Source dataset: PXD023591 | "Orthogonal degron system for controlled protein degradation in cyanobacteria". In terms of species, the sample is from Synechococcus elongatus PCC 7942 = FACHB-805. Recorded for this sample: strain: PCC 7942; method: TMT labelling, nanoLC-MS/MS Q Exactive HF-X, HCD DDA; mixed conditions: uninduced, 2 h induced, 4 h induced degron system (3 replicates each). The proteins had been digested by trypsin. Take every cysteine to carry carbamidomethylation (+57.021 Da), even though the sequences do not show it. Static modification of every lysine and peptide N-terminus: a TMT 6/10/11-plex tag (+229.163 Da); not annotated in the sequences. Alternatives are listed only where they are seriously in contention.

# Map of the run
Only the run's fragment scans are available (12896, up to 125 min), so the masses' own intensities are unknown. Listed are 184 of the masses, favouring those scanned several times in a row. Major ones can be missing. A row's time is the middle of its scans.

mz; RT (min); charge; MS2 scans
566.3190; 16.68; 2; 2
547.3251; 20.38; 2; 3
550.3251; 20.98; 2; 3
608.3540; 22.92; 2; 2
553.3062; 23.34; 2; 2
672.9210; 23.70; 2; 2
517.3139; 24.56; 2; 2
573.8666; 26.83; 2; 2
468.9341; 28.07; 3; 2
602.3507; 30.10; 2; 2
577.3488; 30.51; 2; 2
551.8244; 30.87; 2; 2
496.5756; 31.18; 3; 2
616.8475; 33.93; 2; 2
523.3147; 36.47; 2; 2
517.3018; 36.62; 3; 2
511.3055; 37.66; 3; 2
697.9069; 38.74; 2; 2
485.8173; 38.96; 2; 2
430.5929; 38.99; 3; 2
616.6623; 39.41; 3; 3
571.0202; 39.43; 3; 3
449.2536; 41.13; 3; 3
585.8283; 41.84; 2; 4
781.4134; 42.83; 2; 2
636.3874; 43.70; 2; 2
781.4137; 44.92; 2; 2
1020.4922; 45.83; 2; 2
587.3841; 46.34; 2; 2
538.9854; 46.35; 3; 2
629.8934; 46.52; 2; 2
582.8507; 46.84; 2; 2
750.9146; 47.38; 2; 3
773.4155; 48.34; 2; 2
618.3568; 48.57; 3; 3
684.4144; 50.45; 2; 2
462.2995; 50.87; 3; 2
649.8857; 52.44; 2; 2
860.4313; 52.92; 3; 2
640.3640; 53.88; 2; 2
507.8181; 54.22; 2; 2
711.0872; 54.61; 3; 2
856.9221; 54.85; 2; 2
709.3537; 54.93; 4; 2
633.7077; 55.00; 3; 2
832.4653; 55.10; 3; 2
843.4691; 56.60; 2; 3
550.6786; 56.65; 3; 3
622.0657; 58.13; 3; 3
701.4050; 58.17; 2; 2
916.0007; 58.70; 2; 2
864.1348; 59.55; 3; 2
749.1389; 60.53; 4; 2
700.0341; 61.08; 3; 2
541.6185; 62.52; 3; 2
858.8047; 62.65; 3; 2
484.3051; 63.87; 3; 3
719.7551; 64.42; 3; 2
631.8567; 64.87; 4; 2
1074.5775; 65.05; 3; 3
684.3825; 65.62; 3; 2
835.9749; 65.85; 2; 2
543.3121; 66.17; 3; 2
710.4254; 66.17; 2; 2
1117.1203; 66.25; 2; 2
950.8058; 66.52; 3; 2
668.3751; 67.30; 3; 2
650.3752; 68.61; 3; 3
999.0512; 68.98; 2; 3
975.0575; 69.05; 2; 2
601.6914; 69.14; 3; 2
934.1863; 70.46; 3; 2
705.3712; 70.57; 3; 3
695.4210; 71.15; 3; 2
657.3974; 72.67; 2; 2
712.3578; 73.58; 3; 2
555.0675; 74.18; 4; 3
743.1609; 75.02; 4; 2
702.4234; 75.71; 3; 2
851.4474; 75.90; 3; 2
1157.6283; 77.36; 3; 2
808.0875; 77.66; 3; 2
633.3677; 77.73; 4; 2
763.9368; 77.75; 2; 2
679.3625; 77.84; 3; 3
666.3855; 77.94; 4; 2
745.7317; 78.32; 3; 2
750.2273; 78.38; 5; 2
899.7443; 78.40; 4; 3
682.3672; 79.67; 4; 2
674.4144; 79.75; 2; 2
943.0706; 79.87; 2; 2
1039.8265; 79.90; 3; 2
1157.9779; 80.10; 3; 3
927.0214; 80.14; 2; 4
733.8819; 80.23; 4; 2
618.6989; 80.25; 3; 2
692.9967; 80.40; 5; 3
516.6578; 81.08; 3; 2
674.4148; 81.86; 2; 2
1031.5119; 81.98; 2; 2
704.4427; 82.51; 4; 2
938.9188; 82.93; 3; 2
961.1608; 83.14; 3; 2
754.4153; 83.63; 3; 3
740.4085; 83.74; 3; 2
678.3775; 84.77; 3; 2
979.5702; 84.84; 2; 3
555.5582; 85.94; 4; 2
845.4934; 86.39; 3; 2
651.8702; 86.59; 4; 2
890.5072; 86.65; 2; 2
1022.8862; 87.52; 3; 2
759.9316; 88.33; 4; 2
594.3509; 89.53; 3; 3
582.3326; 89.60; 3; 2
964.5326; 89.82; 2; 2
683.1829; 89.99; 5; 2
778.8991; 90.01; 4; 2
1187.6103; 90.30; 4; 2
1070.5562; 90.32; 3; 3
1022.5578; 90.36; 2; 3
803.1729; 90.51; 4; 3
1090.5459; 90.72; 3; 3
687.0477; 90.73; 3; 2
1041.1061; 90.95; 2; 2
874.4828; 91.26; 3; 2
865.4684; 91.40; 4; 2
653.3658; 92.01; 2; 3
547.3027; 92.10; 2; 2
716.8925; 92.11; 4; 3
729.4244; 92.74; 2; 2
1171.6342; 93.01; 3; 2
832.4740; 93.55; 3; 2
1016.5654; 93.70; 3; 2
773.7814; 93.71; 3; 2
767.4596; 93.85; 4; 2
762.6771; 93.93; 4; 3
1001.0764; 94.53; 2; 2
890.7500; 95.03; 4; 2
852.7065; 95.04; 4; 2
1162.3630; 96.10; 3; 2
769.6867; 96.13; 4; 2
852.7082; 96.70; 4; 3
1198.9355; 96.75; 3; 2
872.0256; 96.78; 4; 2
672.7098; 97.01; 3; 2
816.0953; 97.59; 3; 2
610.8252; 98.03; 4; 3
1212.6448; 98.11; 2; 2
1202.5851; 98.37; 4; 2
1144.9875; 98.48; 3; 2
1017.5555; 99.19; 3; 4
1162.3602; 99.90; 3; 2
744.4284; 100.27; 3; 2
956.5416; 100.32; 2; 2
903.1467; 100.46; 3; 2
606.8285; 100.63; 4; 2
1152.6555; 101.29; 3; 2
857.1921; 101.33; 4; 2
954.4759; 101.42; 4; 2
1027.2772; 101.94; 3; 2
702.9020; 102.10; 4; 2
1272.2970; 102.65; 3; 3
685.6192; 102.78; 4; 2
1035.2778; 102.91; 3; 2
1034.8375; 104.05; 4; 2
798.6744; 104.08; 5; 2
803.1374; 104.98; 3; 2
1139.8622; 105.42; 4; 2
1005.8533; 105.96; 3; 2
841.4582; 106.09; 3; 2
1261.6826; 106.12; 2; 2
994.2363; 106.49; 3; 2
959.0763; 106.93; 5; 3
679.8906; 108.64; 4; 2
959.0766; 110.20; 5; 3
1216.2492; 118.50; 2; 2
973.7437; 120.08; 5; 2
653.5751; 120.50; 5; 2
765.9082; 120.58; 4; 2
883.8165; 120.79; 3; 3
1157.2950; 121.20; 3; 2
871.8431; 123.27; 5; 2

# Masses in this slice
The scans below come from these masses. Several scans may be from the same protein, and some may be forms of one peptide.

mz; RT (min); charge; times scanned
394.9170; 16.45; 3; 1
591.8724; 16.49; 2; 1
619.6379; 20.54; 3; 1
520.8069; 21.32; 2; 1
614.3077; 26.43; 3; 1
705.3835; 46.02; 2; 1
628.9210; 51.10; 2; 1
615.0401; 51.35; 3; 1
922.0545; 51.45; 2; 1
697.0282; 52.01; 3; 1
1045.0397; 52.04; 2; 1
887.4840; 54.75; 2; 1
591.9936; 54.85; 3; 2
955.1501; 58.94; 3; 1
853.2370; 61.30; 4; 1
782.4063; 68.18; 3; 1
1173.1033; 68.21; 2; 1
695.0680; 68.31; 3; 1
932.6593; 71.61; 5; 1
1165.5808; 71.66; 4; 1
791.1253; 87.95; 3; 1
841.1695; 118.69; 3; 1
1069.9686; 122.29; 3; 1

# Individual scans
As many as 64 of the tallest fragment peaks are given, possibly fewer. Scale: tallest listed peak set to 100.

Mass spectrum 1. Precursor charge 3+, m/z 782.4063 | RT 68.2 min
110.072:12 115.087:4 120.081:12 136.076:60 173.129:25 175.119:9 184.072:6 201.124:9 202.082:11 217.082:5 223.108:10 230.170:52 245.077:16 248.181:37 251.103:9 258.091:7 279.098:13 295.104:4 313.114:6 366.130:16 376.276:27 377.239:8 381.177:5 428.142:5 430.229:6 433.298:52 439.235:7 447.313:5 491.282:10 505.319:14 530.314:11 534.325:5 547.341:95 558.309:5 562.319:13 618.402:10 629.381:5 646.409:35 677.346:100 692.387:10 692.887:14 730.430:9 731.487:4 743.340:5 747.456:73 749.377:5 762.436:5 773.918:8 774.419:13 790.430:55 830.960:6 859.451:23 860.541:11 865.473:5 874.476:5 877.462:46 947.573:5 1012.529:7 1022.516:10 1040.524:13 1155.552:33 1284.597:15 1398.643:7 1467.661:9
Labelled peaks: {"y1+": 376.28, "y2+": 433.30, "y3+": 547.34, "y4+": 646.41, "y5+": 747.46, "y6+": 860.54, "y7+": 947.57, "b1+": 377.24, "b2+": 491.28, "b3+": 562.32, "b4+": 677.35, "b5+": 790.43, "b6+": 877.46, "b7+": 1040.52, "b8+": 1155.55, "b9+": 1284.60, "b10+": 1398.64, "y3-NH3+": 530.31, "y4-NH3+": 629.38, "y5-NH3+": 730.43, "b6-H2O+": 859.45, "b7-H2O+": 1022.52, "b11-H2O+": 1467.66, "a3+": 534.33, "a5+": 762.44, "a7+": 1012.53, "int(IS-CO)": 173.13, "int(NS-H2O)": 184.07, "int(IS)": 201.12, "int(NS)": 202.08, "int(DE-CO)": 217.08, "int(SY-CO)": 223.11, "int(DE)": 245.08, "int(SY)": 251.10, "int(YD)": 279.10, "int(SYD)": 366.13, "F immonium": 120.08, "Y immonium": 136.08, "tag ion": 230.17}
Peptide matches:
- FNADISYDENSITVNGK | 99%
Protein: Glyceraldehyde-3-phosphate dehydrogenase (gap2, Q9R6W2)

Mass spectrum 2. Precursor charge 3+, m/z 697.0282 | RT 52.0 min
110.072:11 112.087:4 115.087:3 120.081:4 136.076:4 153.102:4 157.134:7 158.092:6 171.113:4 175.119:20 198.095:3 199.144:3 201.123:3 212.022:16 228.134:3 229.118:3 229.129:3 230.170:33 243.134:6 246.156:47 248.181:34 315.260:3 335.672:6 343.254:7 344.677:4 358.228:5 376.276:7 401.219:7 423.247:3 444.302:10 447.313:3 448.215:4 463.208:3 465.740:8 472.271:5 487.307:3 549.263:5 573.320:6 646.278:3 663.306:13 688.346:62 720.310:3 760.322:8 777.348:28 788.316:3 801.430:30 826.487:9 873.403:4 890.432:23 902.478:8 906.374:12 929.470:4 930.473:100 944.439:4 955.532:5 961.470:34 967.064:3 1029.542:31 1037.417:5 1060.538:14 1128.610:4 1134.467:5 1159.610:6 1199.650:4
Labelled peaks: {"y1+": 175.12, "y2+": 246.16, "y4+": 448.22, "y5+": 549.26, "y6+": 663.31, "y7+": 777.35, "y8+": 890.43, "y9+": 961.47, "y10+": 1060.54, "y11+": 1159.61, "b1+": 358.23, "b2+": 472.27, "b3+": 573.32, "b4+": 688.35, "b5+": 801.43, "b6+": 930.47, "b7+": 1029.54, "b8+": 1128.61, "b9+": 1199.65, "y1-NH3+": 158.09, "y2-NH3+": 229.13, "y6-NH3+": 646.28, "y7-NH3+": 760.32, "y8-NH3+": 873.40, "y9-NH3+": 944.44, "a6+": 902.48, "int(VA)": 171.11, "int(VV)": 199.14, "int(DL-CO)": 201.12, "int(IN)": 228.13, "int(DL)": 229.12, "int(LE)": 243.13, "R-NH3 immonium": 112.09, "tag ion": 230.17}
Peptide matches:
- QNTDLEVVAINNTSDAR | 99%
Protein: Glyceraldehyde-3-phosphate dehydrogenase (gap2, Q9R6W2)

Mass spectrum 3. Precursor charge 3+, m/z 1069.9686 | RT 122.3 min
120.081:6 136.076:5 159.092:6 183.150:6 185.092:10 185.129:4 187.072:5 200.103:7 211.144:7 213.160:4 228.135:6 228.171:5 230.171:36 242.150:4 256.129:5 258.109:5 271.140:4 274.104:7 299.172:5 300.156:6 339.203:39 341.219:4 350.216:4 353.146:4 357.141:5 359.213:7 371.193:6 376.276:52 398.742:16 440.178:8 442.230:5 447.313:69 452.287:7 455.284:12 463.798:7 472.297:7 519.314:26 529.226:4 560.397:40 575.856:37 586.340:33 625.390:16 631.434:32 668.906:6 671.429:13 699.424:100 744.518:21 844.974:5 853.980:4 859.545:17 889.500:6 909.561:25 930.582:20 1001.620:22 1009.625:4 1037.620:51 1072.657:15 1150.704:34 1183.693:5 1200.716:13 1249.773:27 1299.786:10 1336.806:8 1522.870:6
Labelled peaks: {"y1+": 376.28, "y2+": 447.31, "y3+": 560.40, "y4+": 631.43, "y5+": 744.52, "y6+": 859.55, "y7+": 930.58, "y8+": 1001.62, "y9+": 1072.66, "y10+": 1200.72, "y11+": 1299.79, "b1+": 359.21, "b2+": 472.30, "b3+": 586.34, "b4+": 699.42, "b6+": 909.56, "b7+": 1037.62, "b8+": 1150.70, "b9+": 1249.77, "b10+": 1336.81, "b12+": 1522.87, "y10-NH3+": 1183.69, "a4+": 671.43, "a7+": 1009.63, "int(LP-CO)": 183.15, "int(AL)": 185.13, "int(GE)": 187.07, "int(QA)": 200.10, "int(LP)": 211.14, "int(IV)": 213.16, "int(LN)": 228.14, "int(LQ)": 242.15, "int(AAD)": 258.11, "int(QAA)": 271.14, "int(SGE)": 274.10, "int(VQA)": 299.17, "int(ADL)": 300.16, "int(PLQ)": 339.20, "int(LNL)": 341.22, "int(AADL)": 371.19, "int(LPLQ)": 452.29, "tag ion": 230.17}
Peptide matches:
- ELNLPLQIVSGETTALVQAAADLAIAK | 90%
Protein: Lipid-A-disaccharide synthase (Synpcc7942_0932, Q31PQ7)

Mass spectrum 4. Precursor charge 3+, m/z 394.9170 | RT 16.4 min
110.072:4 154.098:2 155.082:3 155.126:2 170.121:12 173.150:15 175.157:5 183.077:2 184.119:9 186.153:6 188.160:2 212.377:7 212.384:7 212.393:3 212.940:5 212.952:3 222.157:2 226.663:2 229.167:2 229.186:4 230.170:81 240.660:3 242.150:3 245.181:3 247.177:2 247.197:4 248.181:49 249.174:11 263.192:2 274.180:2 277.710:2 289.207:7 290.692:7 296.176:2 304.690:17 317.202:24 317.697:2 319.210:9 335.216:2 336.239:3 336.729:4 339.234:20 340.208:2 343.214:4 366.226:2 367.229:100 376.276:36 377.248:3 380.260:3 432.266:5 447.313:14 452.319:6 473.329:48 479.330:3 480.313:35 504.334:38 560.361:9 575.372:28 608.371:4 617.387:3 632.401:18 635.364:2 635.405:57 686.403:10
Labelled peaks: {"y1+": 376.28, "y2+": 447.31, "y3+": 504.33, "y4+": 575.37, "b1+": 367.23, "b1++": 184.12, "b2+": 480.31, "b2++": 240.66, "b3+": 608.37, "b3++": 304.69, "b4++": 340.21, "y5-NH3+": 686.40, "b3-NH3++": 296.18, "a1+": 339.23, "a2+": 452.32, "int(IQ)": 242.15, "H immonium": 110.07, "tag ion": 230.17}
Peptide matches:
- HIQAGAK | 99%
Protein: Glyceraldehyde-3-phosphate dehydrogenase (gap2, Q9R6W2)

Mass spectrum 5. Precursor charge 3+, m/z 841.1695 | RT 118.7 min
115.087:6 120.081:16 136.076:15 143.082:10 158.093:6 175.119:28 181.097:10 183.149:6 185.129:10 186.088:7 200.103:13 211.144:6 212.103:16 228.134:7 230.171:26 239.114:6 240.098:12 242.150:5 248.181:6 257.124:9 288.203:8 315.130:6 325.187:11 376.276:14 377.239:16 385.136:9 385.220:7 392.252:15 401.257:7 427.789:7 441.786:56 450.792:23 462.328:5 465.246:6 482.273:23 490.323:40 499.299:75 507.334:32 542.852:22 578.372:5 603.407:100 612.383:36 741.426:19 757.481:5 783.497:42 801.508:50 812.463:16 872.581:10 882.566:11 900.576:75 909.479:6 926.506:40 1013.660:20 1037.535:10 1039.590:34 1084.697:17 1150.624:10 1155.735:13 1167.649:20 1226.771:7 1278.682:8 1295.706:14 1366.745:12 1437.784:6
Labelled peaks: {"y1+": 175.12, "y2+": 288.20, "y4+": 499.30, "y5+": 612.38, "y6+": 741.43, "y7+": 812.46, "y8+": 926.51, "y9+": 1039.59, "y10+": 1167.65, "y11+": 1295.71, "y12+": 1366.75, "y13+": 1437.78, "b1+": 377.24, "b2+": 490.32, "b3+": 603.41, "b5+": 801.51, "b6+": 900.58, "b7+": 1013.66, "b8+": 1084.70, "b9+": 1155.74, "b10+": 1226.77, "y1-NH3+": 158.09, "y3-NH3+": 385.22, "y4-NH3+": 482.27, "y8-NH3+": 909.48, "y10-NH3+": 1150.62, "y11-NH3+": 1278.68, "b5-H2O+": 783.50, "b6-H2O+": 882.57, "a2+": 462.33, "a6+": 872.58, "int(AA-CO)": 115.09, "int(AA)": 143.08, "int(LP-CO)": 183.15, "int(LA)": 185.13, "int(NA)": 186.09, "int(AQ)": 200.10, "int(LP)": 211.14, "int(PN)": 212.10, "int(LN)": 228.13, "int(QL)": 242.15, "int(QQ)": 257.12, "int(NAE)": 315.13, "int(LPN)": 325.19, "F immonium": 120.08, "tag ion": 230.17}
Peptide matches:
- FLLPTVLAAAQQLNAELPNLR | 90%
Protein: Lipid-A-disaccharide synthase (Synpcc7942_0932, Q31PQ7)

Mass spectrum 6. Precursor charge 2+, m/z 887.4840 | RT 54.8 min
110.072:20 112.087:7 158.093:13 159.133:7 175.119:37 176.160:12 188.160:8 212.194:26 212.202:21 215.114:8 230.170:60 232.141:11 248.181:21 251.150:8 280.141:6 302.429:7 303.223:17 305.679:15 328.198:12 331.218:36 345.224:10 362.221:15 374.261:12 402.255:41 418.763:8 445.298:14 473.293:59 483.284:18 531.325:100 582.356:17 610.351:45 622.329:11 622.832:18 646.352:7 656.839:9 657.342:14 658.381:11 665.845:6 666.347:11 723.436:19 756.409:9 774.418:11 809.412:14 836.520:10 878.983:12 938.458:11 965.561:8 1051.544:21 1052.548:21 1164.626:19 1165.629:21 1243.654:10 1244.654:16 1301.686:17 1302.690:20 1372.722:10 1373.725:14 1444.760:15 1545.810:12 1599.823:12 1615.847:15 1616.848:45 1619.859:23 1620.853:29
Labelled peaks: {"y1+": 175.12, "y2+": 232.14, "y3+": 345.22, "y5+": 531.33, "y6+": 646.35, "y7+": 809.41, "y8+": 938.46, "y9+": 1051.54, "y10+": 1164.63, "y11+": 1301.69, "y12+": 1372.72, "b1+": 331.22, "b2+": 402.26, "b3+": 473.29, "b4+": 610.35, "b5+": 723.44, "b6+": 836.52, "b7+": 965.56, "b7++": 483.28, "b9+": 1243.65, "b9++": 622.33, "b10++": 665.85, "y1-NH3+": 158.09, "y2-NH3+": 215.11, "y3-NH3+": 328.20, "b10-H2O++": 656.84, "a1+": 303.22, "a2+": 374.26, "a3+": 445.30, "a4+": 582.36, "prec-NH3++": 878.98, "int(HL)": 251.15, "int(AAH)": 280.14, "H immonium": 110.07, "R-NH3 immonium": 112.09, "tag ion": 230.17, "b10-H2O++ M+1": 657.34, "y9+ M+1": 1052.55, "y10+ M+1": 1165.63, "y11+ M+1": 1302.69, "y12+ M+1": 1373.73}
Peptide matches:
- TAAHLLEYDSVLGR | 99%
Protein: Glyceraldehyde-3-phosphate dehydrogenase (gap2, Q9R6W2)

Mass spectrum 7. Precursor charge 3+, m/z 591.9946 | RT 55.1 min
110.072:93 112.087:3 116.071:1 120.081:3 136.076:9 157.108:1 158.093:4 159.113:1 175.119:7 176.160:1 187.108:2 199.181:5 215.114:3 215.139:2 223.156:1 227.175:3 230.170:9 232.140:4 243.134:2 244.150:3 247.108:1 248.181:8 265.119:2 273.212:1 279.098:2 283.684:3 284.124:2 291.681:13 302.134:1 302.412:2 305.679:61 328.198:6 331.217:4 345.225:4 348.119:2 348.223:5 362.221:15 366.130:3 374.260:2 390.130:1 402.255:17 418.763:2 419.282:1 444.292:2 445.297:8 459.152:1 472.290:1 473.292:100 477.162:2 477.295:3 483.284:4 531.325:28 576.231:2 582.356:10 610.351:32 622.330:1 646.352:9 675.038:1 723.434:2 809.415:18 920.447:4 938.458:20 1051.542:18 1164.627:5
Same neutral mass as scan 6, in a different charge state and at about the same time. The peaks in common include scan 6's y2+, y3+, y5+, y6+, y7+, y8+, y9+ and y10+.
Labelled peaks: {"y1+": 175.12, "y2+": 232.14, "y3+": 345.23, "y4+": 444.29, "y5+": 531.33, "y6+": 646.35, "y7+": 809.42, "y8+": 938.46, "y9+": 1051.54, "y10+": 1164.63, "b1+": 331.22, "b2+": 402.26, "b3+": 473.29, "b4+": 610.35, "b4++": 305.68, "b5+": 723.43, "b5++": 362.22, "b6++": 418.76, "b7++": 483.28, "b9++": 622.33, "y1-H2O+": 157.11, "y1-NH3+": 158.09, "y2-NH3+": 215.11, "y3-NH3+": 328.20, "y8-H2O+": 920.45, "a2+": 374.26, "a3+": 445.30, "a4+": 582.36, "int(SV-CO)": 159.11, "int(SV)": 187.11, "int(LL-CO)": 199.18, "int(LE-CO)": 215.14, "int(LL)": 227.18, "int(LE)": 243.13, "int(YD)": 279.10, "int(DSV-H2O)": 284.12, "int(DSV)": 302.13, "int(YDS-H2O)": 348.12, "int(YDS)": 366.13, "H immonium": 110.07, "R-NH3 immonium": 112.09, "Y immonium": 136.08, "tag ion": 230.17}
Peptide matches:
- TAAHLLEYDSVLGR | 99%
Protein: Glyceraldehyde-3-phosphate dehydrogenase (gap2, Q9R6W2)

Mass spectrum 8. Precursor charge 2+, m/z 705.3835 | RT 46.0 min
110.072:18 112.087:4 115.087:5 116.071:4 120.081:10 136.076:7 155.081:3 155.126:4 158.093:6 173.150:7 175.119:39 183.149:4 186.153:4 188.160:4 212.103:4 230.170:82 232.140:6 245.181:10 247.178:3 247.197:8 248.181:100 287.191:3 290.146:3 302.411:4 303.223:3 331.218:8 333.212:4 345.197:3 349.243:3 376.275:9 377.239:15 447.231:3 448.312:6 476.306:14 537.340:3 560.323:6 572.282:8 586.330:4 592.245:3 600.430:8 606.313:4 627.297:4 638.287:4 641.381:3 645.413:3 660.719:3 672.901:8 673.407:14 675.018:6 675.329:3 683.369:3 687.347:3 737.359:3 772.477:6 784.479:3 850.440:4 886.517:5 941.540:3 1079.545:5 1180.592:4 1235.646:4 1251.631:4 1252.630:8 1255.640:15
Labelled peaks: {"y1+": 175.12, "y2+": 290.15, "y5+": 638.29, "y6+": 737.36, "y7+": 850.44, "y9+": 1079.55, "b1+": 331.22, "b3+": 560.32, "b4+": 673.41, "b5+": 772.48, "b6+": 886.52, "b9+": 1235.65, "y1-NH3+": 158.09, "a1+": 303.22, "a4+": 645.41, "R-NH3 immonium": 112.09, "F immonium": 120.08, "tag ion": 230.17}
Peptide matches:
- TTQLVNFSDR | 99%
Protein: Lipid-A-disaccharide synthase (Synpcc7942_0932, Q31PQ7)

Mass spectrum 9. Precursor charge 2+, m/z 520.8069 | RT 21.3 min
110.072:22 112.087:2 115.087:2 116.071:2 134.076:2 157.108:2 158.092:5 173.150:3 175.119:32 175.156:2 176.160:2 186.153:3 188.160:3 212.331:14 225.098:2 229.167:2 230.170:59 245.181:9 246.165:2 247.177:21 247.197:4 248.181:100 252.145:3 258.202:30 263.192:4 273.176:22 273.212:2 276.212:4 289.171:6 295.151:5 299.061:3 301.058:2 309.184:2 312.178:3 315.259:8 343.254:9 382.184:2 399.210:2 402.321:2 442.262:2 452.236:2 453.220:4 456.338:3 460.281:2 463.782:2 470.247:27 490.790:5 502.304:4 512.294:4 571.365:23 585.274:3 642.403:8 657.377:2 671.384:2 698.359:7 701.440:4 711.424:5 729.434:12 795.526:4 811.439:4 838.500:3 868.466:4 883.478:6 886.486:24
Labelled peaks: {"y1+": 175.12, "y2+": 312.18, "y3+": 399.21, "y4+": 470.25, "y5+": 585.27, "y6+": 698.36, "b1+": 343.25, "b2+": 456.34, "b3+": 571.37, "b4+": 642.40, "b5+": 729.43, "y1-H2O+": 157.11, "y1-NH3+": 158.09, "y2-NH3+": 295.15, "y3-NH3+": 382.18, "y4-H2O+": 452.24, "y4-NH3+": 453.22, "b5-H2O+": 711.42, "a1+": 315.26, "a5+": 701.44, "prec-NH3++": 512.29, "H immonium": 110.07, "R-NH3 immonium": 112.09, "tag ion": 230.17}
Peptide matches:
- ILDASHR | 99%
Protein: Glyceraldehyde-3-phosphate dehydrogenase (gap2, Q9R6W2)

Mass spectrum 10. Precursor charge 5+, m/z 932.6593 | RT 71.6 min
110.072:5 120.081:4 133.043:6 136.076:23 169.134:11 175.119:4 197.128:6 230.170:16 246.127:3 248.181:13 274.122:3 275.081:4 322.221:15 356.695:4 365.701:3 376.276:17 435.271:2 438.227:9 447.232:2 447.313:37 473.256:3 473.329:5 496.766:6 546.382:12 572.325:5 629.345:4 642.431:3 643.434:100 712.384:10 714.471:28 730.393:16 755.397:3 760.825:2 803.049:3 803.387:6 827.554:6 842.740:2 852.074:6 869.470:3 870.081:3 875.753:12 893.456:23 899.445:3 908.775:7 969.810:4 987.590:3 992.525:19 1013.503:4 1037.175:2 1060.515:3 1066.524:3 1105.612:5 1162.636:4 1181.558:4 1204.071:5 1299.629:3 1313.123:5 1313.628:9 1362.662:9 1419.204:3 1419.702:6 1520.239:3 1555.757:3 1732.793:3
Labelled peaks: {"y1+": 376.28, "y2+": 447.31, "y3+": 546.38, "y4+": 643.43, "y4++": 322.22, "y5+": 714.47, "y6+": 827.55, "y7+": 987.59, "b3+": 473.26, "b4+": 572.33, "b5+": 629.35, "b6+": 730.39, "b7+": 893.46, "b8+": 992.53, "b9+": 1105.61, "b10+": 1162.64, "b17++": 1013.50, "b20++": 1204.07, "b20+++": 803.05, "b21+++": 852.07, "b22++": 1313.12, "b22+++": 875.75, "b23++": 1362.66, "b23+++": 908.78, "b24++": 1419.20, "b27+++": 1037.18, "b6-H2O+": 712.38, "int(PV-CO)": 169.13, "int(PV)": 197.13, "int(CL-CO)": 246.13, "int(CL)": 274.12, "int(NC)": 275.08, "H immonium": 110.07, "F immonium": 120.08, "C(cam) immonium": 133.04, "Y immonium": 136.08, "tag ion": 230.17, "b20+++ M+1": 803.39, "b22++ M+1": 1313.63, "b24++ M+1": 1419.70}
Peptide matches:
- GEGVGTYVIGVNDSEYRHEDFAVISNASCTTNCLAPVAK | 99%
Protein: Glyceraldehyde-3-phosphate dehydrogenase (gap2, Q9R6W2)

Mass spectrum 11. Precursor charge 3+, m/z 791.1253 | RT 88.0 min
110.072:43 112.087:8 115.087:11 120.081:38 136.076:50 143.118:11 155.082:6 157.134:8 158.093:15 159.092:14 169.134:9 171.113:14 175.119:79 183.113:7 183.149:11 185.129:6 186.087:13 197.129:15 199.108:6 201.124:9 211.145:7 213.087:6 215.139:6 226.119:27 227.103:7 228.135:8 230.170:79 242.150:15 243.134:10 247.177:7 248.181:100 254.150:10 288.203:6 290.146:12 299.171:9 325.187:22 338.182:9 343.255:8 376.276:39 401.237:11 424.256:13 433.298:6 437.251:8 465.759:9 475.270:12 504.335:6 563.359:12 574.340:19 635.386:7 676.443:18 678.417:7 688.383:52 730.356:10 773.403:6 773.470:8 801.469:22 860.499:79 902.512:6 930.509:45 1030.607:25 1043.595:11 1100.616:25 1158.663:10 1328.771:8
Labelled peaks: {"y1+": 175.12, "y2+": 338.18, "y3+": 437.25, "y5+": 635.39, "y7+": 860.50, "y9+": 1030.61, "y10+": 1158.66, "y12+": 1328.77, "b3+": 475.27, "b4+": 574.34, "b5+": 688.38, "b6+": 801.47, "b7+": 930.51, "b8+": 1043.60, "b9+": 1100.62, "y1-NH3+": 158.09, "a6+": 773.47, "a7+": 902.51, "int(GLQ)": 299.17, "int(PQV)": 325.19, "int(PQVV)": 424.26, "R-NH3 immonium": 112.09, "Y immonium": 136.08, "tag ion": 230.17}
Peptide matches:
- SGTVNLELGLQGIPQVVVYR | 99%
Protein: Lipid-A-disaccharide synthase (Synpcc7942_0932, Q31PQ7)

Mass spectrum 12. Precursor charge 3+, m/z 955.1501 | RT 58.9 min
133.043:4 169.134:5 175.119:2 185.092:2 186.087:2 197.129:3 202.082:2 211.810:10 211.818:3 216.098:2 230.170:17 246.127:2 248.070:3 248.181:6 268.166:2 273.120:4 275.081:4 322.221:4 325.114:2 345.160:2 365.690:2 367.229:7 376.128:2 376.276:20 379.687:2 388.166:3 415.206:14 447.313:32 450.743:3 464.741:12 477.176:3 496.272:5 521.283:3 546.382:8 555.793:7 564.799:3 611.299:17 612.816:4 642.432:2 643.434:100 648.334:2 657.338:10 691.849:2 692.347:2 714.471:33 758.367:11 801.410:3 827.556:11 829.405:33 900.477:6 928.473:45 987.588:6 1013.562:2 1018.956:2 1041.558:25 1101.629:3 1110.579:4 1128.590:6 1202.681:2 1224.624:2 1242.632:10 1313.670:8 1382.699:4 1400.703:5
Relative to scan 10, this peptide measures about 1795.83 Da lighter. Recurring here: that scan's y1+, y2+, y3+, y4+, y4++, y5+, y6+ and y7+. Shifted by that mass, divided by the ion's charge: that scan's b22++ to 415.21 (b5++ here), b23++ to 464.74 (b6++ here), b24++ to 521.28 (b7++ here).
Labelled peaks: {"y1+": 376.28, "y2+": 447.31, "y3+": 546.38, "y4+": 643.43, "y4++": 322.22, "y5+": 714.47, "y6+": 827.56, "y7+": 987.59, "y8+": 1101.63, "y9+": 1202.68, "b1+": 367.23, "b2+": 496.27, "b3+": 611.30, "b4+": 758.37, "b4++": 379.69, "b5+": 829.41, "b5++": 415.21, "b6+": 928.47, "b6++": 464.74, "b7+": 1041.56, "b7++": 521.28, "b8+": 1128.59, "b8++": 564.80, "b9+": 1242.63, "b10+": 1313.67, "b10++": 657.34, "b11+": 1400.70, "b16++": 1018.96, "b8-H2O+": 1110.58, "b8-H2O++": 555.79, "b9-H2O+": 1224.62, "b9-H2O++": 612.82, "b10-H2O++": 648.33, "b11-H2O+": 1382.70, "b11-H2O++": 691.85, "b11-NH3++": 692.35, "a5+": 801.41, "a6+": 900.48, "a7+": 1013.56, "int(PV-CO)": 169.13, "int(NA)": 186.09, "int(PV)": 197.13, "int(SN)": 202.08, "int(TN)": 216.10, "int(SC)": 248.07, "int(APV)": 268.17, "int(SNA)": 273.12, "int(NC)": 275.08, "int(CLA)": 345.16, "int(TNC)": 376.13, "int(NCL)": 388.17, "int(CTTN)": 477.18, "C(cam) immonium": 133.04, "tag ion": 230.17}
Peptide matches:
- HEDFAVISNASCTTNCLAPVAK | 99%
Protein: Glyceraldehyde-3-phosphate dehydrogenase (gap2, Q9R6W2)

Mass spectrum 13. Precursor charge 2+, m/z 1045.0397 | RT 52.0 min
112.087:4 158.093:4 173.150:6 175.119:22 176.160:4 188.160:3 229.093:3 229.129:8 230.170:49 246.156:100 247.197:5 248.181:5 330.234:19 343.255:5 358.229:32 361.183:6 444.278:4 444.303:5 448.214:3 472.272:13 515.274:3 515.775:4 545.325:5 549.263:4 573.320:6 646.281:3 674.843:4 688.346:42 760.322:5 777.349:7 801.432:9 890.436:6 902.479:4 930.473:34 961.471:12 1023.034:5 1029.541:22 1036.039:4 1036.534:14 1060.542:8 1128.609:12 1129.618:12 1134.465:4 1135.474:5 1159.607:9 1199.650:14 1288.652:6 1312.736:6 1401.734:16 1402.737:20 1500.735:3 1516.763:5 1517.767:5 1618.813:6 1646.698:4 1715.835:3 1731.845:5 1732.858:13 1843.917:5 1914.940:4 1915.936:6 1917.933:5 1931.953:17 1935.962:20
Same neutral mass as scan 2, in a different charge state and at about the same time. Recurring here: scan 2's y2+, y4+, y5+, y7+, y8+, y9+, y10+ and y11+.
Labelled peaks: {"y1+": 175.12, "y2+": 246.16, "y3+": 361.18, "y4+": 448.21, "y5+": 549.26, "y7+": 777.35, "y8+": 890.44, "y9+": 961.47, "y10+": 1060.54, "y11+": 1159.61, "y12+": 1288.65, "y13+": 1401.73, "y14+": 1516.76, "y16+": 1731.85, "b1+": 358.23, "b2+": 472.27, "b3+": 573.32, "b4+": 688.35, "b5+": 801.43, "b6+": 930.47, "b7+": 1029.54, "b8+": 1128.61, "b9+": 1199.65, "b10+": 1312.74, "b15+": 1843.92, "y1-NH3+": 158.09, "y2-NH3+": 229.13, "y6-NH3+": 646.28, "y7-NH3+": 760.32, "a1+": 330.23, "a2+": 444.28, "a3+": 545.33, "a6+": 902.48, "prec-H2O++": 1036.04, "prec-NH3++": 1036.53, "int(NN)": 229.09, "R-NH3 immonium": 112.09, "tag ion": 230.17, "b8+ M+1": 1129.62, "y13+ M+1": 1402.74, "y14+ M+1": 1517.77}
Peptide matches:
- QNTDLEVVAINNTSDAR | 99%
Protein: Glyceraldehyde-3-phosphate dehydrogenase (gap2, Q9R6W2)

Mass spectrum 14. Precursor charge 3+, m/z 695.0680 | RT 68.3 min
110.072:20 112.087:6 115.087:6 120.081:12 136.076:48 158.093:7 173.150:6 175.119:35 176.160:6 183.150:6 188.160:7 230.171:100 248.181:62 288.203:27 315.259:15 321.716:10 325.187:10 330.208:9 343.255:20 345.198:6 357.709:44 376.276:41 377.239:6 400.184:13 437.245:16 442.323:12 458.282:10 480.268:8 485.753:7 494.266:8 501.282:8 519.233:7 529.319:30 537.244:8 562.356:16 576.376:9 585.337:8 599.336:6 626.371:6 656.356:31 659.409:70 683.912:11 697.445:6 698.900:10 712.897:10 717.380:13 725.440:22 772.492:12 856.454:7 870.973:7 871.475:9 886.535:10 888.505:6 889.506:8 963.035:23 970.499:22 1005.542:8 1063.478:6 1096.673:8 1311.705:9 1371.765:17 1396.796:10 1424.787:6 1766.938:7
Labelled peaks: {"y1+": 376.28, "y2+": 562.36, "y3+": 659.41, "y3++": 330.21, "y4+": 772.49, "y5+": 886.54, "y7+": 1096.67, "y9++": 683.91, "y12++": 870.97, "b1+": 343.26, "b2+": 442.32, "b4+": 717.38, "b5++": 437.25, "b6++": 494.27, "b8++": 599.34, "b9+": 1311.71, "b9++": 656.36, "b10+": 1424.79, "b10++": 712.90, "b5-NH3+": 856.45, "b6-NH3+": 970.50, "b6-NH3++": 485.75, "a1+": 315.26, "a10+": 1396.80, "int(NPL)": 325.19, "R-NH3 immonium": 112.09, "tag ion": 230.17, "y12++ M+1": 871.48}
Peptide matches:
- IVCDRNPLNLPWK | 99%
Protein: Glyceraldehyde-3-phosphate dehydrogenase (gap2, Q9R6W2)
Likely also present: DLAPVYMTADQEDDLR/3 at m/z 694.34, with y1+ 175.12, y2+ 288.20, b2+ 458.28, b3+ 529.32, b4+ 626.37, b5+ 725.44, b6+ 888.51

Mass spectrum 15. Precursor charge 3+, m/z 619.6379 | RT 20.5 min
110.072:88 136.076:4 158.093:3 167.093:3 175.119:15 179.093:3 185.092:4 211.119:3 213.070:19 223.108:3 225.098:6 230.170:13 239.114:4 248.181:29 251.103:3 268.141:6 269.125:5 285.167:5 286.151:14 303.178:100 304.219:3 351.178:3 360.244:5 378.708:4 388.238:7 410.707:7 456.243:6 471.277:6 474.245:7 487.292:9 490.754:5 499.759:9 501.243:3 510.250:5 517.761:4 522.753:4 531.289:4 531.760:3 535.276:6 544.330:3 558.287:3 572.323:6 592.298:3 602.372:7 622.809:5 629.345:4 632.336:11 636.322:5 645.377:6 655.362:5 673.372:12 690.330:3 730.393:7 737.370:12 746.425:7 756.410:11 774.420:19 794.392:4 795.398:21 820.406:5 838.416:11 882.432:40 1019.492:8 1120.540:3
Labelled peaks: {"y1+": 175.12, "y2+": 303.18, "y4+": 531.29, "y5+": 632.34, "y6+": 795.40, "y7+": 882.43, "y8+": 1019.49, "y8++": 510.25, "y9+": 1120.54, "b2+": 388.24, "b3+": 535.28, "b4+": 636.32, "b5+": 737.37, "b6+": 838.42, "b8++": 531.76, "y1-NH3+": 158.09, "y2-H2O+": 285.17, "y2-NH3+": 286.15, "y8-H2O++": 501.24, "b3-CH4SO+": 471.28, "b4-CH4SO+": 572.32, "b5-CH4SO+": 673.37, "b6-CH4SO+": 774.42, "b6-H2O+": 820.41, "b8-H2O++": 522.75, "a2+": 360.24, "int(TH-CO)": 211.12, "int(SY-CO)": 223.11, "int(HS)": 225.10, "int(TH)": 239.11, "int(SY)": 251.10, "H immonium": 110.07, "Y immonium": 136.08, "tag ion": 230.17}
Peptide matches:
- GTM[+15.9949]TTTHSYTLDQR | 99%
Protein: Glyceraldehyde-3-phosphate dehydrogenase (gap2, Q9R6W2)

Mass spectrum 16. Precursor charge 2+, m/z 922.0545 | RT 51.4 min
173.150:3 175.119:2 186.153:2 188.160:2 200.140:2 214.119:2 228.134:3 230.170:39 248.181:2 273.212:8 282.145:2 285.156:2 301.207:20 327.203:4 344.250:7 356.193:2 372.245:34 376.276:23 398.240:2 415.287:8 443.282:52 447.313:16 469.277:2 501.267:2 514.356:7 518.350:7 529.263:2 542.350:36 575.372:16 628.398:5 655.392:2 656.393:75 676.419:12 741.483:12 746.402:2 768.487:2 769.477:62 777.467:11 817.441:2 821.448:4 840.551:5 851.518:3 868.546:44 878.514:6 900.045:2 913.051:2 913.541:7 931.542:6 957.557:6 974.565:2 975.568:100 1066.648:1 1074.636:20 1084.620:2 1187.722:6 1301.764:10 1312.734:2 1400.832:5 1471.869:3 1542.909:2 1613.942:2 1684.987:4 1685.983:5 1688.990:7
Labelled peaks: {"y1+": 376.28, "y2+": 447.31, "y3+": 518.35, "y4+": 575.37, "y5+": 676.42, "y6+": 777.47, "y7+": 878.51, "y8+": 975.57, "y9+": 1074.64, "y10+": 1187.72, "y11+": 1301.76, "y12+": 1400.83, "y13+": 1471.87, "y14+": 1542.91, "b1+": 301.21, "b2+": 372.25, "b3+": 443.28, "b4+": 542.35, "b5+": 656.39, "b6+": 769.48, "b7+": 868.55, "b9+": 1066.65, "y8-H2O+": 957.56, "b7-NH3+": 851.52, "a1+": 273.21, "a2+": 344.25, "a3+": 415.29, "a4+": 514.36, "a5+": 628.40, "a6+": 741.48, "a7+": 840.55, "prec-H2O++": 913.05, "prec-NH3++": 913.54, "int(NI-CO)": 200.14, "int(VN)": 214.12, "int(NI)": 228.13, "int(AVN)": 285.16, "int(VNI)": 327.20, "int(AAVN)": 356.19, "int(AVNI)": 398.24, "int(PTTTGA)": 529.26, "tag ion": 230.17}
Peptide matches:
- AAAVNIVPTTTGAAK | 99%
Protein: Glyceraldehyde-3-phosphate dehydrogenase (gap2, Q9R6W2)

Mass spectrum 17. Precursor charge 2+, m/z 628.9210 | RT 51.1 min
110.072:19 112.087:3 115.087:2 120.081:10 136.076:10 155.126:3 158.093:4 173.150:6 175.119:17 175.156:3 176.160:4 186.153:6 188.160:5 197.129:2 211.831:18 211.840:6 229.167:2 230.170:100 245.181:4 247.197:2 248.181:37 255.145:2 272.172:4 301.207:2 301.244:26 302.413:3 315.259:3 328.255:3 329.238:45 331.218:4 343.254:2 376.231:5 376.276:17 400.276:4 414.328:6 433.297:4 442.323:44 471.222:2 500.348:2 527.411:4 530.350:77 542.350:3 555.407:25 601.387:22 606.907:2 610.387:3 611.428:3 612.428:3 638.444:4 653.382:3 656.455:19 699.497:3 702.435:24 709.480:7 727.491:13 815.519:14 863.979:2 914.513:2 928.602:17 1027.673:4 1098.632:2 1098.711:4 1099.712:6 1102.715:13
Labelled peaks: {"y1+": 376.28, "y2+": 433.30, "y3+": 530.35, "y4+": 601.39, "y5+": 702.44, "y6+": 815.52, "y7+": 928.60, "b1+": 329.24, "b2+": 442.32, "b3+": 555.41, "b4+": 656.46, "b5+": 727.49, "b4-H2O+": 638.44, "b5-H2O+": 709.48, "a1+": 301.24, "a2+": 414.33, "a3+": 527.41, "a5+": 699.50, "tag ion": 230.17}
Peptide matches:
- VLITAPGK | 99%
Protein: Glyceraldehyde-3-phosphate dehydrogenase (gap2, Q9R6W2)

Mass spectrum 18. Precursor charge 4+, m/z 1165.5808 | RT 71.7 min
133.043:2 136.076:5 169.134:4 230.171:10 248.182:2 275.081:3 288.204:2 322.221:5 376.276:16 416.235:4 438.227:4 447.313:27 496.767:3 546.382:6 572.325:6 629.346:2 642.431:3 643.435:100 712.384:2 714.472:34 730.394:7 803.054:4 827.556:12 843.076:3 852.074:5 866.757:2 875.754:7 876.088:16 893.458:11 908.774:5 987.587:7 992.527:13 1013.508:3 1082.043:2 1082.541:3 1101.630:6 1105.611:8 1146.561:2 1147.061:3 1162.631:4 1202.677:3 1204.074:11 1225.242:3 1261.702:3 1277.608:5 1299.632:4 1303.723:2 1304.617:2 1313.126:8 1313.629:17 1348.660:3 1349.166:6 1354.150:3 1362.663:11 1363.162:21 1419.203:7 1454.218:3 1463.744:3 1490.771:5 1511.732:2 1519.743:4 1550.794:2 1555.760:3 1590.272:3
The same neutral mass as scan 10, at another charge and at about the same time. The peaks in common include that scan's y1+, y2+, y3+, y4+, y4++, y5+, y6+ and y7+.
Labelled peaks: {"y1+": 376.28, "y2+": 447.31, "y3+": 546.38, "y4+": 643.44, "y4++": 322.22, "y5+": 714.47, "y6+": 827.56, "y7+": 987.59, "y8+": 1101.63, "y9+": 1202.68, "y10+": 1303.72, "y11+": 1463.74, "y12+": 1550.79, "b2+": 416.24, "b4+": 572.33, "b5+": 629.35, "b6+": 730.39, "b7+": 893.46, "b8+": 992.53, "b9+": 1105.61, "b10+": 1162.63, "b11+": 1261.70, "b13+": 1490.77, "b17++": 1013.51, "b18++": 1082.04, "b19++": 1146.56, "b20++": 1204.07, "b20+++": 803.05, "b21++": 1277.61, "b21+++": 852.07, "b22++": 1313.13, "b22+++": 875.75, "b23++": 1362.66, "b23+++": 908.77, "b24++": 1419.20, "b26++": 1519.74, "b6-H2O+": 712.38, "b22-NH3++": 1304.62, "b23-NH3++": 1354.15, "b25-NH3++": 1454.22, "b28-NH3++": 1590.27, "int(NC)": 275.08, "C(cam) immonium": 133.04, "Y immonium": 136.08, "tag ion": 230.17, "b22+++ M+1": 876.09, "b18++ M+1": 1082.54, "b19++ M+1": 1147.06, "b22++ M+1": 1313.63, "b23++ M+1": 1363.16}
Peptide matches:
- GEGVGTYVIGVNDSEYRHEDFAVISNASCTTNCLAPVAK | 99%
Protein: Glyceraldehyde-3-phosphate dehydrogenase (gap2, Q9R6W2)

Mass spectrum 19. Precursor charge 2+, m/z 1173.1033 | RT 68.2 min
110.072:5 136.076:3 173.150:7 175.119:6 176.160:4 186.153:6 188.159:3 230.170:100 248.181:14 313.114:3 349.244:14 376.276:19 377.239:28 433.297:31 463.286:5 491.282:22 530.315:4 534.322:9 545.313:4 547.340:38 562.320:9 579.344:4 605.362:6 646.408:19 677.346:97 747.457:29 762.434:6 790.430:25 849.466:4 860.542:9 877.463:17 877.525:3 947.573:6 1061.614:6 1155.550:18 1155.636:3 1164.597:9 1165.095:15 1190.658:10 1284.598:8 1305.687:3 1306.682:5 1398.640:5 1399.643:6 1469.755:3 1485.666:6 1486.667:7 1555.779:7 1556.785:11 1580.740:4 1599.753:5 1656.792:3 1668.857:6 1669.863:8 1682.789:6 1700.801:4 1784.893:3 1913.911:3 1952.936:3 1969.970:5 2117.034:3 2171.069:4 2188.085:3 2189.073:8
The same neutral mass as scan 1, in a different charge state and at about the same time. Recurring here: that scan's b10+, y1+, y2+, y3+, y4+, y5+, y6+ and y7+.
Labelled peaks: {"y1+": 376.28, "y2+": 433.30, "y3+": 547.34, "y4+": 646.41, "y5+": 747.46, "y6+": 860.54, "y7+": 947.57, "y8+": 1061.61, "y9+": 1190.66, "y10+": 1305.69, "y12+": 1555.78, "y13+": 1668.86, "b1+": 377.24, "b2+": 491.28, "b3+": 562.32, "b4+": 677.35, "b5+": 790.43, "b6+": 877.46, "b8+": 1155.55, "b9+": 1284.60, "b10+": 1398.64, "b11+": 1485.67, "y3-NH3+": 530.32, "b12-H2O+": 1580.74, "b13-NH3+": 1682.79, "a1+": 349.24, "a2+": 463.29, "a3+": 534.32, "a5+": 762.43, "a6+": 849.47, "prec-NH3++": 1164.60, "Y immonium": 136.08, "tag ion": 230.17, "prec-NH3++ M+1": 1165.10, "b10+ M+1": 1399.64, "b11+ M+1": 1486.67, "y12+ M+1": 1556.79, "y13+ M+1": 1669.86}
Peptide matches:
- FNADISYDENSITVNGK | 99%
Protein: Glyceraldehyde-3-phosphate dehydrogenase (gap2, Q9R6W2)

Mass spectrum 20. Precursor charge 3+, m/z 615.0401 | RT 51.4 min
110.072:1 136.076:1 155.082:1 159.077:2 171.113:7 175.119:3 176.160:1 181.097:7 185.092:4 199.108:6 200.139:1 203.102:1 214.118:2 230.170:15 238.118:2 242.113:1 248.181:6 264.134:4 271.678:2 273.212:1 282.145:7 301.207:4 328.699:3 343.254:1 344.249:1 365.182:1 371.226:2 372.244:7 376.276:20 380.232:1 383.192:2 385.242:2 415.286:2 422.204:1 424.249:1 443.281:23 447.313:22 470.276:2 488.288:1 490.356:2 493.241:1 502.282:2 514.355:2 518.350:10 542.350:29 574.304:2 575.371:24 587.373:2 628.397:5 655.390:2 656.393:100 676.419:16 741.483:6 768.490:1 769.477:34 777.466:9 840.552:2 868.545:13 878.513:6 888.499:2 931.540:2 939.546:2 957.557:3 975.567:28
Same neutral mass as scan 16, in a different charge state and at about the same time. Recurring here: scan 16's y1+, y2+, y3+, y4+, y5+, y6+, y7+ and y8+.
Labelled peaks: {"y1+": 376.28, "y2+": 447.31, "y3+": 518.35, "y4+": 575.37, "y5+": 676.42, "y6+": 777.47, "y7+": 878.51, "y8+": 975.57, "y8++": 488.29, "b1+": 301.21, "b2+": 372.24, "b3+": 443.28, "b4+": 542.35, "b5+": 656.39, "b6+": 769.48, "b7+": 868.55, "y6-H2O++": 380.23, "y8-H2O+": 957.56, "a1+": 273.21, "a2+": 344.25, "a3+": 415.29, "a4+": 514.36, "a5+": 628.40, "a6+": 741.48, "a7+": 840.55, "int(TG)": 159.08, "int(AV)": 171.11, "int(PT-H2O)": 181.10, "int(TT-H2O)": 185.09, "int(PT)": 199.11, "int(TT)": 203.10, "int(VN)": 214.12, "tag ion": 230.17}
Peptide matches:
- AAAVNIVPTTTGAAK | 99%
Protein: Glyceraldehyde-3-phosphate dehydrogenase (gap2, Q9R6W2)

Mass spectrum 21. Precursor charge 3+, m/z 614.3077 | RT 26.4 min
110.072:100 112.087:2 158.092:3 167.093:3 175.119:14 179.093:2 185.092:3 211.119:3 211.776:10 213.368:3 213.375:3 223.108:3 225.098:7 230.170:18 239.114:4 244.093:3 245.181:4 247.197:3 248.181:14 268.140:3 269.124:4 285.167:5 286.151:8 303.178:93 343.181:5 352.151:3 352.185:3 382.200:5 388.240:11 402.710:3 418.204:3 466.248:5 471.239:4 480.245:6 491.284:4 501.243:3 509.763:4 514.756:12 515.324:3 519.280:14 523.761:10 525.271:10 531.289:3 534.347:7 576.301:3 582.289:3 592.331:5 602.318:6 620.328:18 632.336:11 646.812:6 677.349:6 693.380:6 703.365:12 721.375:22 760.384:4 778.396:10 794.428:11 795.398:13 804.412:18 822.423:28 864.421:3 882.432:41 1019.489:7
Against scan 15, this peptide measures about 15.99 Da lighter. Recurring here: scan 15's b2+, y1+, y2+, y4+, y5+, y6+, y7+ and y8+. Shifted by that mass, divided by the ion's charge: that scan's b3+ to 519.28, b4+ to 620.33, b5+ to 721.38, b6+ to 822.42, b8++ to 523.76.
Labelled peaks: {"y1+": 175.12, "y2+": 303.18, "y3+": 418.20, "y4+": 531.29, "y5+": 632.34, "y6+": 795.40, "y7+": 882.43, "y8+": 1019.49, "b2+": 388.24, "b3+": 519.28, "b4+": 620.33, "b5+": 721.38, "b6+": 822.42, "b7++": 480.25, "b8++": 523.76, "y1-NH3+": 158.09, "y2-H2O+": 285.17, "y2-NH3+": 286.15, "y7-H2O+": 864.42, "y8-H2O++": 501.24, "b4-H2O+": 602.32, "b5-H2O+": 703.37, "b6-H2O+": 804.41, "b7-H2O++": 471.24, "b8-H2O++": 514.76, "b10-H2O++": 646.81, "a3+": 491.28, "a4+": 592.33, "a5+": 693.38, "a6+": 794.43, "int(TH-CO)": 211.12, "int(HS)": 225.10, "int(TH)": 239.11, "int(DQ)": 244.09, "int(SYT)": 352.15, "H immonium": 110.07, "R-NH3 immonium": 112.09, "tag ion": 230.17}
Peptide matches:
- GTMTTTHSYTLDQR | 99%
Protein: Glyceraldehyde-3-phosphate dehydrogenase (gap2, Q9R6W2)

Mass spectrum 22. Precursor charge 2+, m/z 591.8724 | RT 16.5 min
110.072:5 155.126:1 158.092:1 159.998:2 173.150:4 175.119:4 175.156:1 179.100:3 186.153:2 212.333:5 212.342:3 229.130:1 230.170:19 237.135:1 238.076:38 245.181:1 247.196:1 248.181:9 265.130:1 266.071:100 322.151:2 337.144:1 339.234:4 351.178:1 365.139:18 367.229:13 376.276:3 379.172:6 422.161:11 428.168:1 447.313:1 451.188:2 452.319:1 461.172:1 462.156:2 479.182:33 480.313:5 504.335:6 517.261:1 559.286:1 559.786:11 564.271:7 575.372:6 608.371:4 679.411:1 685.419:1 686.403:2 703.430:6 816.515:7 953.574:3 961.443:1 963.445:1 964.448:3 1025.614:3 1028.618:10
The same neutral mass as scan 4, in a different charge state and at about the same time. The peaks in common include scan 4's b1+, b2+, b3+, y1+, y2+, y3+ and y4+.
Labelled peaks: {"y1+": 376.28, "y2+": 447.31, "y3+": 504.34, "y4+": 575.37, "y5+": 703.43, "y6+": 816.52, "b1+": 367.23, "b2+": 480.31, "b3+": 608.37, "b4+": 679.41, "y5-NH3+": 686.40, "a1+": 339.23, "a2+": 452.32, "H immonium": 110.07, "tag ion": 230.17}
Peptide matches:
- HIQAGAK | 99%
Protein: Glyceraldehyde-3-phosphate dehydrogenase (gap2, Q9R6W2)

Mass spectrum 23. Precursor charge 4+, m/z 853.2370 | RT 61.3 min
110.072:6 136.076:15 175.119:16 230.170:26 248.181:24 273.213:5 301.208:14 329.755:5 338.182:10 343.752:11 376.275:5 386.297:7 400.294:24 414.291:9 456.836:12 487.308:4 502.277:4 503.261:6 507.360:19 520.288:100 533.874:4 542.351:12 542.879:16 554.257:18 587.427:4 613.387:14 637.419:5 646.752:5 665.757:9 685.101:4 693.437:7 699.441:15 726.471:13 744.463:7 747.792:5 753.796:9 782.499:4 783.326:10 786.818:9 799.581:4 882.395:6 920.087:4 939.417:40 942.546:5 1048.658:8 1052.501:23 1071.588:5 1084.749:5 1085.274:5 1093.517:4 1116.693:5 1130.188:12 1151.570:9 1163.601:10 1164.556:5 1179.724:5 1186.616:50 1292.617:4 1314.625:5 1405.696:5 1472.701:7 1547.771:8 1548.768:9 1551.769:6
Labelled peaks: {"y1+": 175.12, "y2+": 338.18, "y4+": 554.26, "y6+": 783.33, "y7+": 882.40, "y8+": 939.42, "y9+": 1052.50, "y10+": 1151.57, "y11+": 1314.63, "y13+": 1472.70, "y20++": 1163.60, "b1+": 587.43, "b2++": 343.75, "b3+": 799.58, "b3++": 400.29, "b4++": 456.84, "b5++": 507.36, "b6+": 1084.75, "b6++": 542.88, "b12++": 920.09, "b13+++": 646.75, "b14+++": 665.76, "b15++": 1048.66, "b15+++": 699.44, "b16++": 1130.19, "b16+++": 753.80, "b17++": 1179.72, "b17+++": 786.82, "b6-H2O++": 533.87, "Y immonium": 136.08, "tag ion": 230.17}
Peptide matches:
- KVLITAPGKGEGVGTYVIGVNDSEYR | 99%
Protein: Glyceraldehyde-3-phosphate dehydrogenase (gap2, Q9R6W2)
Likely also present: ALQALSEEDPTFR/2 at m/z 853.45, with b2+ 414.29, y4+ 520.29, b3+ 542.35, b4+ 613.39, b5+ 726.47, b7+ 942.55, b8+ 1071.59, y9+ 1093.52, y10+ 1164.56, b9+ 1186.62, y11+ 1292.62, y12+ 1405.70

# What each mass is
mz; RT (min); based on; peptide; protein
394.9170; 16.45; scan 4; HIQAGAK; gap2
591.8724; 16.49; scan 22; HIQAGAK; gap2
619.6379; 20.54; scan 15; GTM[+15.9949]TTTHSYTLDQR; gap2
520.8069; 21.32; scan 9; ILDASHR; gap2
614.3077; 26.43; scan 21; GTMTTTHSYTLDQR; gap2
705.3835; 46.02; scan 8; TTQLVNFSDR; Lipid-A-disaccharide synthase (Q31PQ7)
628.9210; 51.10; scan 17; VLITAPGK; gap2
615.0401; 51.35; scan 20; AAAVNIVPTTTGAAK; gap2
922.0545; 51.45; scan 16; AAAVNIVPTTTGAAK; gap2
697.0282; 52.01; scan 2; QNTDLEVVAINNTSDAR; gap2
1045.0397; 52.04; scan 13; QNTDLEVVAINNTSDAR; gap2
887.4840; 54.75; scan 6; TAAHLLEYDSVLGR; gap2
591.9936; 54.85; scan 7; TAAHLLEYDSVLGR; gap2
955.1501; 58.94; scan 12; HEDFAVISNASCTTNCLAPVAK; gap2
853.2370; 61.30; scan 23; KVLITAPGKGEGVGTYVIGVNDSEYR; gap2
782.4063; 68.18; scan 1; FNADISYDENSITVNGK; gap2
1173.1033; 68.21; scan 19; FNADISYDENSITVNGK; gap2
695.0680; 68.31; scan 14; IVCDRNPLNLPWK; gap2
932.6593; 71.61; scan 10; GEGVGTYVIGVNDSEYRHEDFAVISNASCTTNCLAPVAK; gap2
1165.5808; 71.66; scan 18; GEGVGTYVIGVNDSEYRHEDFAVISNASCTTNCLAPVAK; gap2
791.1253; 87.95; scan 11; SGTVNLELGLQGIPQVVVYR; Lipid-A-disaccharide synthase (Q31PQ7)
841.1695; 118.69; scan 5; FLLPTVLAAAQQLNAELPNLR; Lipid-A-disaccharide synthase (Q31PQ7)
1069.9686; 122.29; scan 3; ELNLPLQIVSGETTALVQAAADLAIAK; Lipid-A-disaccharide synthase (Q31PQ7)

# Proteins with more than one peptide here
- Scans 1, 2, 4, 6, 7, 9, 10, 12, 13, 14, 15, 16, 17, 18, 19, 20, 21, 22 and 23: 12 peptides of Glyceraldehyde-3-phosphate dehydrogenase (gap2, Q9R6W2). These scans cover residues 25-72, 76-88, 111-165, 176-196 and 203-217 of its 339 residues.
- Scans 3, 5, 8 and 11: 4 peptides of Lipid-A-disaccharide synthase (Synpcc7942_0932, Q31PQ7). These scans cover residues 138-147, 212-232 and 252-298 of its 399 residues.